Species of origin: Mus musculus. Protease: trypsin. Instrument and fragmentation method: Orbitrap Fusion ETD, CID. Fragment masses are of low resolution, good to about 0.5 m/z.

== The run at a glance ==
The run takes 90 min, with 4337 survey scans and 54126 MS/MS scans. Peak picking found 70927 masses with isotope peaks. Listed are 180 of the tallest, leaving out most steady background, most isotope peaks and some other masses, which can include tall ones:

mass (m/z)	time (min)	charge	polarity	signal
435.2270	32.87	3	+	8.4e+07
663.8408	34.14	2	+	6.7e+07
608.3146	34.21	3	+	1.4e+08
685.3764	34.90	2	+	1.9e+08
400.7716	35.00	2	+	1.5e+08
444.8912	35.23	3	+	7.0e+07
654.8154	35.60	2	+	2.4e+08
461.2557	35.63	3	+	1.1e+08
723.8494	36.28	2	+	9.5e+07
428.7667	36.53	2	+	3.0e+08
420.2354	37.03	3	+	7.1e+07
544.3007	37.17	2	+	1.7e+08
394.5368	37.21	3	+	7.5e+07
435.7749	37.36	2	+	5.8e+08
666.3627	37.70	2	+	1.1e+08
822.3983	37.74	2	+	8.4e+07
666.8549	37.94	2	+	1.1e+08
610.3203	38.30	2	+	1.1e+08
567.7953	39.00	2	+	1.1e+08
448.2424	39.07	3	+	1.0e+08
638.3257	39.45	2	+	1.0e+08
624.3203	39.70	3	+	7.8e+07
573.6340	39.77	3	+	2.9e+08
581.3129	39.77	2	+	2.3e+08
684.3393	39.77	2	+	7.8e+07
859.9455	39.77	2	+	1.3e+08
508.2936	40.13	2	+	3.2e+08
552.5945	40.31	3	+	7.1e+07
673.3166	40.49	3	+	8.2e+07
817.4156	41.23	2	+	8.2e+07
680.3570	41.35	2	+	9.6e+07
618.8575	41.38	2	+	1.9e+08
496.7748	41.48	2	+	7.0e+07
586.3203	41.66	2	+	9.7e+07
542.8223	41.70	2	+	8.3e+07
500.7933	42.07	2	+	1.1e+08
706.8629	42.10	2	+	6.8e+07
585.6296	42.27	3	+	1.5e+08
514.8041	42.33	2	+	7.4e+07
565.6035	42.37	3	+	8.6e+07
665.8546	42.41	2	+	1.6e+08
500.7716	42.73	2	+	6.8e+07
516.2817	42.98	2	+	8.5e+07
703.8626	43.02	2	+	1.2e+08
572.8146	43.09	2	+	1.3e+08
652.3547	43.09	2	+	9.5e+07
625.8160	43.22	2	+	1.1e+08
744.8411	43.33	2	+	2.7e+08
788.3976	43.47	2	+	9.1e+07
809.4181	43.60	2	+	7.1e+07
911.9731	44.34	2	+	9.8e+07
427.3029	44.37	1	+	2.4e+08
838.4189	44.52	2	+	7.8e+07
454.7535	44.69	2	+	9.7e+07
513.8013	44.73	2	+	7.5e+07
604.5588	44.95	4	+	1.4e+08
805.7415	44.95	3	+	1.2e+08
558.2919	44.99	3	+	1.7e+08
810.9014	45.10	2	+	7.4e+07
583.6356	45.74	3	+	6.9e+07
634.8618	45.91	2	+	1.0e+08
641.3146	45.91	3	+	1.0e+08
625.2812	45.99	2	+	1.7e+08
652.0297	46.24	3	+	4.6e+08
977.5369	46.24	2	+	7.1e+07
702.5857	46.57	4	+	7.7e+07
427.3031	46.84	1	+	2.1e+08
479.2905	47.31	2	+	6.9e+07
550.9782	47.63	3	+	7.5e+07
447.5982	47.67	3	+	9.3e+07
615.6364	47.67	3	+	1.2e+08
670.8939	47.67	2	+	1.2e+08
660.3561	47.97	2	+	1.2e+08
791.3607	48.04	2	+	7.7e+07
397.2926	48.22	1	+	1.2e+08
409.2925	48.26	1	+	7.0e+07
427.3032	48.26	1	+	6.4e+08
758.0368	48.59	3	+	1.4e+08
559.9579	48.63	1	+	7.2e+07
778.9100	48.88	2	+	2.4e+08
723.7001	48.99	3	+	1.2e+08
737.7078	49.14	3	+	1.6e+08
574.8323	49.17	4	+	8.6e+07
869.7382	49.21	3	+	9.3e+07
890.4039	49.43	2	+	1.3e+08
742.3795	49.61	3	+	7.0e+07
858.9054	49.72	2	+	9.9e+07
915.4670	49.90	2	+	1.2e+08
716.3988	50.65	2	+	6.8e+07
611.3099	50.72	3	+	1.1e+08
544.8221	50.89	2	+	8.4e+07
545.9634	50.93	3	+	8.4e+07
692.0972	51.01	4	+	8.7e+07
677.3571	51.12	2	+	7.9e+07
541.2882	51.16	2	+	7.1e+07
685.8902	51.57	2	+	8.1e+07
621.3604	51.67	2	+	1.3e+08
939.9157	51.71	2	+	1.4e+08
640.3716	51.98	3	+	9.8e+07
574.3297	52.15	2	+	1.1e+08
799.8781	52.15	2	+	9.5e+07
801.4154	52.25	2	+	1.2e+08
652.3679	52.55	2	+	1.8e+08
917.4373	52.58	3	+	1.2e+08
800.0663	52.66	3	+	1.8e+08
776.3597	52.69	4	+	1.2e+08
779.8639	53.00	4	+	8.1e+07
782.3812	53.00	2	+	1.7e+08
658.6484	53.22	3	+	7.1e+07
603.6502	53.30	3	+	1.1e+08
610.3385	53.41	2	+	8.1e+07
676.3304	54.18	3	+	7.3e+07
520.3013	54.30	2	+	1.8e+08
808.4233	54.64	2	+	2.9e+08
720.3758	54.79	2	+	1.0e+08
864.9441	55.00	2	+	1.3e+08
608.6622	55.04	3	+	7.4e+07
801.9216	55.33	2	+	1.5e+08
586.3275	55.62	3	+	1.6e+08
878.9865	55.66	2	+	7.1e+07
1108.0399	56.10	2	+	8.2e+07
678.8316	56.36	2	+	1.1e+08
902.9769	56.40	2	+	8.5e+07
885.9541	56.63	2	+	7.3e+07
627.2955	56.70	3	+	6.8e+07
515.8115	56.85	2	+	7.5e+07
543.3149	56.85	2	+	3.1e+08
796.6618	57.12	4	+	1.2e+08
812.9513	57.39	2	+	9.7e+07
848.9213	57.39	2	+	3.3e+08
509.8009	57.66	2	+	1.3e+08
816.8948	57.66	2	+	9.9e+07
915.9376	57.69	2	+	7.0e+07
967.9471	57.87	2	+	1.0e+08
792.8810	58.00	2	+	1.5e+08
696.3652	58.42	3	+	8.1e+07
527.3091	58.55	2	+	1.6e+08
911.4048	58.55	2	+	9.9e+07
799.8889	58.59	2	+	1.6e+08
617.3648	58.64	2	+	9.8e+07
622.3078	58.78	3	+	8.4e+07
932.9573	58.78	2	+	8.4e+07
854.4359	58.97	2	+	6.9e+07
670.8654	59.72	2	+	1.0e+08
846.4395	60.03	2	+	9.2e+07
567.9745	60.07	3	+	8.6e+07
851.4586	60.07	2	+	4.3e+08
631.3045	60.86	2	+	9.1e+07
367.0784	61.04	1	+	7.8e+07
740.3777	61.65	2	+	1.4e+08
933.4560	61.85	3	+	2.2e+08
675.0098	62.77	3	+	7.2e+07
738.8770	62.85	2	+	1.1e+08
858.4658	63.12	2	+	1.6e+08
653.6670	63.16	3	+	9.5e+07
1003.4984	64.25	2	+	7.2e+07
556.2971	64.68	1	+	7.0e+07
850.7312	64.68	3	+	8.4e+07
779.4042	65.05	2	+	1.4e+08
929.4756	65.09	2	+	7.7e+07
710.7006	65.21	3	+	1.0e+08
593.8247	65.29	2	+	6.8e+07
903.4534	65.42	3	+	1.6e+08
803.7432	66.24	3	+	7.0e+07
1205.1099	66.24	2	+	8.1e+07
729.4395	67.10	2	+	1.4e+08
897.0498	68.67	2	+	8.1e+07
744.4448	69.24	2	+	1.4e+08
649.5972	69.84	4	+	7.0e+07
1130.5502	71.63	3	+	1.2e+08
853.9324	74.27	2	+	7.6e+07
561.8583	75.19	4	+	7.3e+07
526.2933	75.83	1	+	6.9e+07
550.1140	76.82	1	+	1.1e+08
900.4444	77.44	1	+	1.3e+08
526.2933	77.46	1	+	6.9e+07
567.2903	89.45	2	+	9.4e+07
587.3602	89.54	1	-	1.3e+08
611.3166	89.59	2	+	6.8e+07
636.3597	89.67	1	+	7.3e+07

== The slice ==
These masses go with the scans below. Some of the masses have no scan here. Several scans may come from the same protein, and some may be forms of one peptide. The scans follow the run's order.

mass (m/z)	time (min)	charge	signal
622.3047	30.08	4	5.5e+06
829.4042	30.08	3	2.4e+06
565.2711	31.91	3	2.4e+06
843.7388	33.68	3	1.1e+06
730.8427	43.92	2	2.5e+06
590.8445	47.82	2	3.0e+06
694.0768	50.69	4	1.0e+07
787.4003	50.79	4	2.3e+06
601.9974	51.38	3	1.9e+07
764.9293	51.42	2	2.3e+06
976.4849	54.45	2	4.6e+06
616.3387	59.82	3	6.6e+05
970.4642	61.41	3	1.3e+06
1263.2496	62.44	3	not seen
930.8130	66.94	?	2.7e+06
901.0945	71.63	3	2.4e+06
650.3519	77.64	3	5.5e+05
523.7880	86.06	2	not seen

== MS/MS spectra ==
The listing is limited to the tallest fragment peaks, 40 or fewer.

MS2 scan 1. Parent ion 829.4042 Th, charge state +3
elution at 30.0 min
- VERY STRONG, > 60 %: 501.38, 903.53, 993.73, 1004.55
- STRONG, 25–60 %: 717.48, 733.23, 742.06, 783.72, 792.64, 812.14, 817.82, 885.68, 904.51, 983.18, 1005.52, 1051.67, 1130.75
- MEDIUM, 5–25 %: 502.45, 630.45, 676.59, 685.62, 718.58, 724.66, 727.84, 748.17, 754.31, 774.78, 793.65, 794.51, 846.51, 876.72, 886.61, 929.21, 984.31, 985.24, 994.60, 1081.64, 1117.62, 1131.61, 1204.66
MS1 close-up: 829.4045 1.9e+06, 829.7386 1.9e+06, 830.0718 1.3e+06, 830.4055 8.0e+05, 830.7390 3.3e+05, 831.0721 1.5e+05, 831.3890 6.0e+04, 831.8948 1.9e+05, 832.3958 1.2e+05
Assigned peaks: 501.38 y4, 630.45 y5, 717.48 y6, 846.51 y7, 903.53 y8, 1004.55 y9, 1117.62 y10, 1204.66 y11, 983.18 y18++, 1051.67 y19++, 1130.75 y21++, 754.31 y21+++, 1081.64 b10, 685.62 b13++, 742.06 b14++, 792.64 b15++, 885.68 b17++, 929.21 b18++, 993.73 b19++, 676.59 b13-H2O++, 783.72 b15-H2O++, 812.14 b16-H2O++, 876.72 b17-H2O++, 502.45 y4 isotope, 718.58 y6 isotope, 904.51 y8 isotope, 1005.52 y9 isotope
Putative peptide: IISAHGC[Carbamidomethyl]KVDNSSLTGESEPQTR
ID confidence: very high
Close rivals: n/a
Protein: Sodium/potassium-transporting ATPase subunit alpha-3 (Atp1a3, Q6PIC6)

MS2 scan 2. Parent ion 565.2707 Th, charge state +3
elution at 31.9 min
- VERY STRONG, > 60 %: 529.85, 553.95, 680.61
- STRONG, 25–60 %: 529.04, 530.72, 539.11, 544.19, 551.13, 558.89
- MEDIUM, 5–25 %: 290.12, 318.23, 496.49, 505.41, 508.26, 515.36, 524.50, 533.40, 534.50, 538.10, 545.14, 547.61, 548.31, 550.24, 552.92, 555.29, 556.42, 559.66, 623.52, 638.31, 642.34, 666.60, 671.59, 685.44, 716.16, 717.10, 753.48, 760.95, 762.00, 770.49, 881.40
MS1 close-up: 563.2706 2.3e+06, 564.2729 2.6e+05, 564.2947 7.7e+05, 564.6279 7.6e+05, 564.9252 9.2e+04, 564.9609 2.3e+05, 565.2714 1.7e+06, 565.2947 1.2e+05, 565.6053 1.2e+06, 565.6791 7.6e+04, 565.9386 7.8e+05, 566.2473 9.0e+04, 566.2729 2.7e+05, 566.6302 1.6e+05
Assigned peaks: 642.34 y6, 770.49 y7, 515.36 y9++, 623.52 y11++, 680.61 y12++, 762.00 y13++, 508.26 y13+++, 550.24 b4, 555.29 b9++, 318.23 b2-NH3
Putative peptide: [Carbamyl]-KYNTDC[Carbamidomethyl]VQGLTHSK
ID confidence: low
Close rivals: K[Carbamyl]YNTDC[Carbamidomethyl]VQGLTHSK, very low
Localization is not certain.
Protein: Sodium/potassium-transporting ATPase subunit alpha-3 (Atp1a3, Q6PIC6)

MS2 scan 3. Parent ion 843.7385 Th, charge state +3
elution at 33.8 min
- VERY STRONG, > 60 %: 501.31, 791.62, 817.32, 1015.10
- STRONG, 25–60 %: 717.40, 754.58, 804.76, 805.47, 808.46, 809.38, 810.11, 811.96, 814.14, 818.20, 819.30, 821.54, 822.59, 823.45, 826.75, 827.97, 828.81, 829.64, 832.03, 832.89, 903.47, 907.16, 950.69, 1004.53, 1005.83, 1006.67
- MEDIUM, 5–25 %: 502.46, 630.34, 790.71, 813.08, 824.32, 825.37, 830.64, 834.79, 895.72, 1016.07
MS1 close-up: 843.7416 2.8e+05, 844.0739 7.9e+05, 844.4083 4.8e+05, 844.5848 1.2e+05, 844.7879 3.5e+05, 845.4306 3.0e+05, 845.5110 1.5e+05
Assigned peaks: 501.31 y4, 630.34 y5, 717.40 y6, 903.47 y8, 1004.53 y9, 814.14 b15++, 907.16 b17++, 950.69 b18++, 1015.10 b19++, 502.46 y4 isotope
Putative peptide: [Carbamyl]-IISAHGC[Carbamidomethyl]KVDNSSLTGESEPQTR
ID confidence: very low
Close rivals: IISAHGC[Carbamidomethyl]K[Carbamyl]VDNSSLTGESEPQTR, very low
Localization is not certain.
Protein: Sodium/potassium-transporting ATPase subunit alpha-3 (Atp1a3, Q6PIC6), if the peptide is right

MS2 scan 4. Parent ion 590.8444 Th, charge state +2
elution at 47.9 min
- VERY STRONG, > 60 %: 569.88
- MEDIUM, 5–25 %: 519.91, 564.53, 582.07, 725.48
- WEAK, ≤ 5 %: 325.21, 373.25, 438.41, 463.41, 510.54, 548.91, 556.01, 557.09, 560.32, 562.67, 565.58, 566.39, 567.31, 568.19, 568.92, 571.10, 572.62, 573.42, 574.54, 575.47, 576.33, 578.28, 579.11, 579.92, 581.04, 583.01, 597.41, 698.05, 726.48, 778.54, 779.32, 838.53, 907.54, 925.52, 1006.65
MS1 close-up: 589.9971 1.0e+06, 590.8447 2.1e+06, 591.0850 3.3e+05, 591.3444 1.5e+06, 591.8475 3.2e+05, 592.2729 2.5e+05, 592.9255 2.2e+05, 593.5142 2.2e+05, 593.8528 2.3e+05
Assigned peaks: 597.41 y5, 725.48 y6, 838.53 y7, 925.52 y8, 463.41 y8++, 519.91 y9++, 1006.65 b9, 325.21 b3-H2O, 566.39 b5-H2O, 582.07 precursor-H2O++, 726.48 y6 isotope
Putative peptide: [Carbamyl]-VLSIQSHVVR
ID confidence: high
Close rivals: n/a
Protein: Pyridoxal kinase (Pdxk, Q8K183)

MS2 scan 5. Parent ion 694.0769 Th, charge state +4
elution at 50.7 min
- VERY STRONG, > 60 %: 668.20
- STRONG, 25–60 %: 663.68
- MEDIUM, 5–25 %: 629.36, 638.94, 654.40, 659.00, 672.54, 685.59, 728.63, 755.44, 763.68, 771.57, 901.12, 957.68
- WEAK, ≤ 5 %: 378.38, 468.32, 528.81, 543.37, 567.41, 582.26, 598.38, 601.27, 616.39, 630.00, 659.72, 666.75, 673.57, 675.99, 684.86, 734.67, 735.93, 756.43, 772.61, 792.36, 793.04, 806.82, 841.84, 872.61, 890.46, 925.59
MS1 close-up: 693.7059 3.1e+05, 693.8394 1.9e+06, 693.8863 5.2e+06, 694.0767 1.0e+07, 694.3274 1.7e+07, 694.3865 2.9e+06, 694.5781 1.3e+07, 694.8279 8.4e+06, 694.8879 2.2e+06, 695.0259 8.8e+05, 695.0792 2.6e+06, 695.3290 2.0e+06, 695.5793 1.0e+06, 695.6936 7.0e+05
Assigned peaks: 468.32 y4, 567.41 y5, 654.40 y6, 755.44 y7, 925.59 y9, 543.37 y10++, 756.43 y7 isotope
Putative peptide: [Carbamidomethyl]-ADQELMTYSHDNIIC[Carbamidomethyl]GITSVSFSK
ID confidence: very low
Close rivals: ADQELMTYSH[Carbamidomethyl]DNIIC[Carbamidomethyl]GITSVSFSK, very low; ADQELM[Carbamidomethyl]TYSHDNIIC[Carbamidomethyl]GITSVSFSK, very low
Localization is not certain.
Protein: Guanine nucleotide-binding protein G(I)/G(S)/G(T) subunit beta-1 (Gnb1, P62874), if the peptide is right

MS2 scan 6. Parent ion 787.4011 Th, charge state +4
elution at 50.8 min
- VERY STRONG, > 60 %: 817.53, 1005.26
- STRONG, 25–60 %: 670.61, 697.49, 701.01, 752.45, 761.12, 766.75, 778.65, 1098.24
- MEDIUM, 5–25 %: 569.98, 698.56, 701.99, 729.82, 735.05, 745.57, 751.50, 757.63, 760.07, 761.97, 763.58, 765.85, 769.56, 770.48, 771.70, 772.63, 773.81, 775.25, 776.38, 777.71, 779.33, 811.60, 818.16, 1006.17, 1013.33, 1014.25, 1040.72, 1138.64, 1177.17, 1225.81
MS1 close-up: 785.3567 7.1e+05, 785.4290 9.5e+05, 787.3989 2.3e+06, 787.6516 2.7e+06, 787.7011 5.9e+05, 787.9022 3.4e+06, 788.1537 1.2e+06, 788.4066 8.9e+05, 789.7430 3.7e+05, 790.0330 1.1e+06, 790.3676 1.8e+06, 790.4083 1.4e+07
Assigned peaks: 817.53 y14++, 1005.26 y17++, 670.61 y17+++, 1040.72 y18++, 1098.24 y19++, 1177.17 y21++, 1225.81 y22++, 697.49 b6, 1138.64 b11, 569.98 b11++, 757.63 b14++, 761.12 b21+++, 698.56 b6 isotope
Putative peptide: [Carbamidomethyl]-RVIISAPSADAPMFVMGVNHEKYDNSLK
ID confidence: very low
Close rivals: n/a
Protein: Glyceraldehyde-3-phosphate dehydrogenase (Gapdh, P16858), if the peptide is right

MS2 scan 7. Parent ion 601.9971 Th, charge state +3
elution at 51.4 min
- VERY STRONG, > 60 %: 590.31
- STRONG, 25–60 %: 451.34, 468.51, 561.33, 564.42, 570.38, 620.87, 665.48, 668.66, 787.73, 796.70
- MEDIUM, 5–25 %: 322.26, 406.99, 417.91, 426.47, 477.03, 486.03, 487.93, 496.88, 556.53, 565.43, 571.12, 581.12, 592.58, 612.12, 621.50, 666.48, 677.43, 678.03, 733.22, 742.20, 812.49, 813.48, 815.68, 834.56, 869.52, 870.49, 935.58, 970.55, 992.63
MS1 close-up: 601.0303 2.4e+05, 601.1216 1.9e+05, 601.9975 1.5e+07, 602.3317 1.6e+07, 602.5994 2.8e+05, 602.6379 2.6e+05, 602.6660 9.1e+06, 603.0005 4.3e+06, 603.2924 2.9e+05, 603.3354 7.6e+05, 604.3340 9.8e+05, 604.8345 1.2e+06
Assigned peaks: 322.26 y2, 451.34 y3, 564.42 y4, 665.48 y5, 812.49 y6, 406.99 y6++, 869.52 y7, 970.55 y8, 486.03 y8++, 796.70 y14++, 834.56 b8, 417.91 b8++, 935.58 b9, 468.51 b9++, 992.63 b10, 496.88 b10++, 620.87 b12++, 677.43 b13++, 742.20 b14++, 815.68 b15++, 787.73 y14-H2O++, 487.93 b10-H2O++, 612.12 b12-H2O++, 668.66 b13-H2O++, 565.43 y4 isotope, 813.48 y6 isotope, 870.49 y7 isotope
Putative peptide: LVARPEPATGFTLEFR
ID confidence: very high
Close rivals: n/a
Protein: Fascin (Fscn1, Q61553)

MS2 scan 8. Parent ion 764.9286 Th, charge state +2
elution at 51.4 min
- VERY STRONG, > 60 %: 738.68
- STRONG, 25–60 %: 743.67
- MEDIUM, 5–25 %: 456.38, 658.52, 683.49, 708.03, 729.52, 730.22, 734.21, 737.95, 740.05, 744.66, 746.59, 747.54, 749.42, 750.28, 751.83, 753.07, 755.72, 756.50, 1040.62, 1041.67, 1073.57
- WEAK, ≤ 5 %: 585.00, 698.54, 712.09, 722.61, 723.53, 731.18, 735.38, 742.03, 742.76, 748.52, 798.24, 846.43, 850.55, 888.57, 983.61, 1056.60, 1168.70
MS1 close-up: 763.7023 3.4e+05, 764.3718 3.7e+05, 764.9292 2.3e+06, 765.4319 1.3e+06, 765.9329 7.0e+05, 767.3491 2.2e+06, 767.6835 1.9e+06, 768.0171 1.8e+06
Assigned peaks: 456.38 y4, 683.49 y6, 983.61 y9, 1040.62 y10, 1168.70 y11, 585.00 y11++, 658.52 y12++, 708.03 y13++, 846.43 b8, 1073.57 b10, 1056.60 b10-NH3, 1041.67 y10 isotope
Putative peptide: [Carbamyl]-AVFKGGQDNIPVLK
ID confidence: moderate
Close rivals: n/a
Protein: Sodium/potassium-transporting ATPase subunit alpha-3 (Atp1a3, Q6PIC6), if the peptide is right

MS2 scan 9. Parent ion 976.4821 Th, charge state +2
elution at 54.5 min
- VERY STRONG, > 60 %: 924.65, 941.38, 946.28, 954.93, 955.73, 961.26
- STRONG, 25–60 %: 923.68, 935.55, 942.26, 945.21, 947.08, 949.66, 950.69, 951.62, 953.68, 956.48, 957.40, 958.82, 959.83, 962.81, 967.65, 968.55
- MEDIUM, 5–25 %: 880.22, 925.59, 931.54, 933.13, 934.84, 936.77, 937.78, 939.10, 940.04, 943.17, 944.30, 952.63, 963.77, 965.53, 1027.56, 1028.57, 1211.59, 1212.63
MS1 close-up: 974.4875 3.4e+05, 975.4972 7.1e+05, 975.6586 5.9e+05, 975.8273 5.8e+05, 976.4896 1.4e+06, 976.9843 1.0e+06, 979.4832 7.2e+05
Assigned peaks: -
Putative peptide: no confident match

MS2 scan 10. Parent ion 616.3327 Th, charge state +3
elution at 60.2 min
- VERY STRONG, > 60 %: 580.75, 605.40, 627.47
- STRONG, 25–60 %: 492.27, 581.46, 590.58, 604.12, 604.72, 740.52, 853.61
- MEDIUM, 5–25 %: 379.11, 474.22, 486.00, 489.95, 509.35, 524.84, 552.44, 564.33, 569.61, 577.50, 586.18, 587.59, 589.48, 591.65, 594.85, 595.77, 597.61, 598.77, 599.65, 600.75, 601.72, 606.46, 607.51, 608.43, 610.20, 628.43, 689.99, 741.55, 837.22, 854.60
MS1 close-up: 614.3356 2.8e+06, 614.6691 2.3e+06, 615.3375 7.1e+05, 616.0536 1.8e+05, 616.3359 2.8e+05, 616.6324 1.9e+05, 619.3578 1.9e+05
Assigned peaks: -
Putative peptide: no peptide assigned

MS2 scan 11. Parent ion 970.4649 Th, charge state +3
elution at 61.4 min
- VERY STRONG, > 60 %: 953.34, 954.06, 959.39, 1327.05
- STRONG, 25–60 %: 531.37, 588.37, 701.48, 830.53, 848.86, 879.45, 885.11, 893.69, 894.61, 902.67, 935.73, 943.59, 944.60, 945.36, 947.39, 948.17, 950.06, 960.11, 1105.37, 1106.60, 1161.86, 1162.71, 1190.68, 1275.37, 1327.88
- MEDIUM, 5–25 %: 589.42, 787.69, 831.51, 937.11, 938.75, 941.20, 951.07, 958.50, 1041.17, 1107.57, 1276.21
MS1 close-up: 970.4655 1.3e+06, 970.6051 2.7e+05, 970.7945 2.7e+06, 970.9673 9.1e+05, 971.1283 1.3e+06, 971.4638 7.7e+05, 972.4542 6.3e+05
Assigned peaks: 531.37 y5, 588.37 y6, 701.48 y7, 830.53 y8, 943.59 y9, 1106.60 y10, 902.67 b15++, 1105.37 b18++, 1161.86 b19++, 1275.37 b22++, 589.42 y6 isotope, 831.51 y8 isotope, 1107.57 y10 isotope
Putative peptide: [Carbamyl]-EQPLDEEMKEAFQNAYLELGGLGER
ID confidence: low
Close rivals: n/a
Protein: Sodium/potassium-transporting ATPase subunit alpha-3 (Atp1a3, Q6PIC6), if the peptide is right

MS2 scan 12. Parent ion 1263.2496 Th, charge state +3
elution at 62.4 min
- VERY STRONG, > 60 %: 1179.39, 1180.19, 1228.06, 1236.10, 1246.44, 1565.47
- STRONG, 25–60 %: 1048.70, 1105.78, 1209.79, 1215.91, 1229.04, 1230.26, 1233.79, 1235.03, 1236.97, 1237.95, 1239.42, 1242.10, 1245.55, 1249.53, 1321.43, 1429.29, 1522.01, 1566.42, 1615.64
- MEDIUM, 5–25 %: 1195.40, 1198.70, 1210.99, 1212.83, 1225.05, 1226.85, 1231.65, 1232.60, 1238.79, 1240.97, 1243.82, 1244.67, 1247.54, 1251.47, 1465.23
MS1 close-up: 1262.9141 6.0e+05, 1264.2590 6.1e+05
Assigned peaks: 1245.55 y11, 1048.70 y18++, 1105.78 y19++, 1249.53 y21++, 1321.43 y23++, 1465.23 y26++, 1565.47 y28++, 1615.64 y29++, 1198.70 b22++, 1522.01 b28++ or y27++
Putative peptide: TSQQNVSNASEGSTWN[Deamidated]PFDDDNFSKLTAEELLNK
ID confidence: very low
Close rivals: TSQQNVSNASEGSTWNPFDDDN[Deamidated]FSKLTAEELLNK, very low; TSQQNVSNASEGSTWNPFDDDNFSKLTAEELLN[Deamidated]K, very low; TSQQNVSN[Deamidated]ASEGSTWNPFDDDNFSKLTAEELLNK, very low
Localization is not certain.
Protein: AP2-associated protein kinase 1 (Aak1, Q3UHJ0), if the peptide is right

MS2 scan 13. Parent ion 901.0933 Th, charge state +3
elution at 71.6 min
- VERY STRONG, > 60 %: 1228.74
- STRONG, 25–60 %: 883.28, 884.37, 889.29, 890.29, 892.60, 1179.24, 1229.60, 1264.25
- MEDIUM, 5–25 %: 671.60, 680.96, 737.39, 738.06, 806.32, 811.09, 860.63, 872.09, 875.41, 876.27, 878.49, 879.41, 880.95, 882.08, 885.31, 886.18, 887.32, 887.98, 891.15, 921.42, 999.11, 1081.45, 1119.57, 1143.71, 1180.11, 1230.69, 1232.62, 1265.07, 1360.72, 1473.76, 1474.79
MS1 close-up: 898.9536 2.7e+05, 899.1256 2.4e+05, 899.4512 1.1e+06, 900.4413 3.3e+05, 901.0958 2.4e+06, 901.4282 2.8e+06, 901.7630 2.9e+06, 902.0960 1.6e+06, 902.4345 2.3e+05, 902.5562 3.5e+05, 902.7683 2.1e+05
Assigned peaks: 806.32 y7, 921.42 y8, 1081.45 y9, 671.60 y11++, 1119.57 b10, 1232.62 b11, 1360.72 b12, 680.96 b12++, 1473.76 b13, 737.39 b13++, 811.09 b14++, 999.11 b17++, 1143.71 b19++, 1179.24 b20++, 1228.74 b21++, 1264.25 b22++, 1474.79 b13 isotope
Putative peptide: LQTGFTENEVLQIFC[Carbamidomethyl]DTC[Carbamidomethyl]EAVAR
ID confidence: high
Close rivals: n/a
Protein: AP2-associated protein kinase 1 (Aak1, Q3UHJ0)

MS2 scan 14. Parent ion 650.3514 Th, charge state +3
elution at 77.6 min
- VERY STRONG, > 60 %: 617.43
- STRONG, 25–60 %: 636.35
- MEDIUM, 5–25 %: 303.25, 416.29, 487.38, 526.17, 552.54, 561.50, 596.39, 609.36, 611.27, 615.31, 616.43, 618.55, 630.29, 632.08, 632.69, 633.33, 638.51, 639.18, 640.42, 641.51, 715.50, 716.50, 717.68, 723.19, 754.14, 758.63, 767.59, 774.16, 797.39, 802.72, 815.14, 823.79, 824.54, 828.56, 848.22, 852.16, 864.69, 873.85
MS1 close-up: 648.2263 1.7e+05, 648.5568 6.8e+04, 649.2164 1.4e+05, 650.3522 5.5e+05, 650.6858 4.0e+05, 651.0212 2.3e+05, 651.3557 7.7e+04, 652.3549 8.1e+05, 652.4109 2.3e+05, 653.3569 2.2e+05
Assigned peaks: 303.25 y3, 416.29 y4, 487.38 y5, 616.43 y6, 715.50 y7, 828.56 y8, 754.14 y14++, 797.39 y15++, 526.17 b10++, 561.50 b11++, 617.43 b12++, 767.59 b15++, 873.85 b17++, 552.54 b11-H2O++, 758.63 b15-H2O++, 815.14 b16-H2O++, 864.69 b17-H2O++
Putative peptide: [Carbamyl]-GPGTSFEFALAIVEALVGK
ID confidence: very low
Close rivals: n/a
Protein: Parkinson disease protein 7 homolog (Park7, Q99LX0), if the peptide is right

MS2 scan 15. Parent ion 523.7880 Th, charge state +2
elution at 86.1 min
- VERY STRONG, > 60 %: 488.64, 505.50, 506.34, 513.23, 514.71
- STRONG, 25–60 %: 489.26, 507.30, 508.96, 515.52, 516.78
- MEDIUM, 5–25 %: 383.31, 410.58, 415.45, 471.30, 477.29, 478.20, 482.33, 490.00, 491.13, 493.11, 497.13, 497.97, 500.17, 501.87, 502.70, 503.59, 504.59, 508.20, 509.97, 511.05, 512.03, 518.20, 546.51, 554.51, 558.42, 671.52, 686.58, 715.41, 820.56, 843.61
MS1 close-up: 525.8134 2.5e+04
Assigned peaks: -
Putative peptide: unidentified

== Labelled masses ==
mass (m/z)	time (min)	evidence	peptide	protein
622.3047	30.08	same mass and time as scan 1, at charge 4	IISAHGC[Carbamidomethyl]KVDNSSLTGESEPQTR	Atp1a3
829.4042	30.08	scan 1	IISAHGC[Carbamidomethyl]KVDNSSLTGESEPQTR	Atp1a3
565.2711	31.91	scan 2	[Carbamyl]-KYNTDC[Carbamidomethyl]VQGLTHSK (site uncertain)	Atp1a3
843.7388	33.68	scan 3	[Carbamyl]-IISAHGC[Carbamidomethyl]KVDNSSLTGESEPQTR (only a guess)	Atp1a3, if the peptide is right
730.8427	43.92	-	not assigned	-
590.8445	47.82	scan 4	[Carbamyl]-VLSIQSHVVR	Pdxk
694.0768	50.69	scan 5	[Carbamidomethyl]-ADQELMTYSHDNIIC[Carbamidomethyl]GITSVSFSK (only a guess)	Gnb1, if the peptide is right
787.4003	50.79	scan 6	[Carbamidomethyl]-RVIISAPSADAPMFVMGVNHEKYDNSLK (only a guess)	Gapdh, if the peptide is right
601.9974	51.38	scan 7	LVARPEPATGFTLEFR	Fscn1
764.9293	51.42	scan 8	[Carbamyl]-AVFKGGQDNIPVLK (uncertain)	Atp1a3, if the peptide is right
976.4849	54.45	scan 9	not assigned	-
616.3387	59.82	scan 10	not assigned	-
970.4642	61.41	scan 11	[Carbamyl]-EQPLDEEMKEAFQNAYLELGGLGER (only a guess)	Atp1a3, if the peptide is right
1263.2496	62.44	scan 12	TSQQNVSNASEGSTWN[Deamidated]PFDDDNFSKLTAEELLNK (only a guess)	Aak1, if the peptide is right
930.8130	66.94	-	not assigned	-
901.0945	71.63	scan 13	LQTGFTENEVLQIFC[Carbamidomethyl]DTC[Carbamidomethyl]EAVAR	Aak1
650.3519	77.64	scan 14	[Carbamyl]-GPGTSFEFALAIVEALVGK (only a guess)	Park7, if the peptide is right
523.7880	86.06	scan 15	not assigned	-

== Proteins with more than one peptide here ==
- Scans 1 and 2: 2 peptides of Sodium/potassium-transporting ATPase subunit alpha-3 (Atp1a3, Q6PIC6). These scans cover residues 44-57 and 195-217 of its 1013 residues. Scans 3, 8 and 11 may belong here too.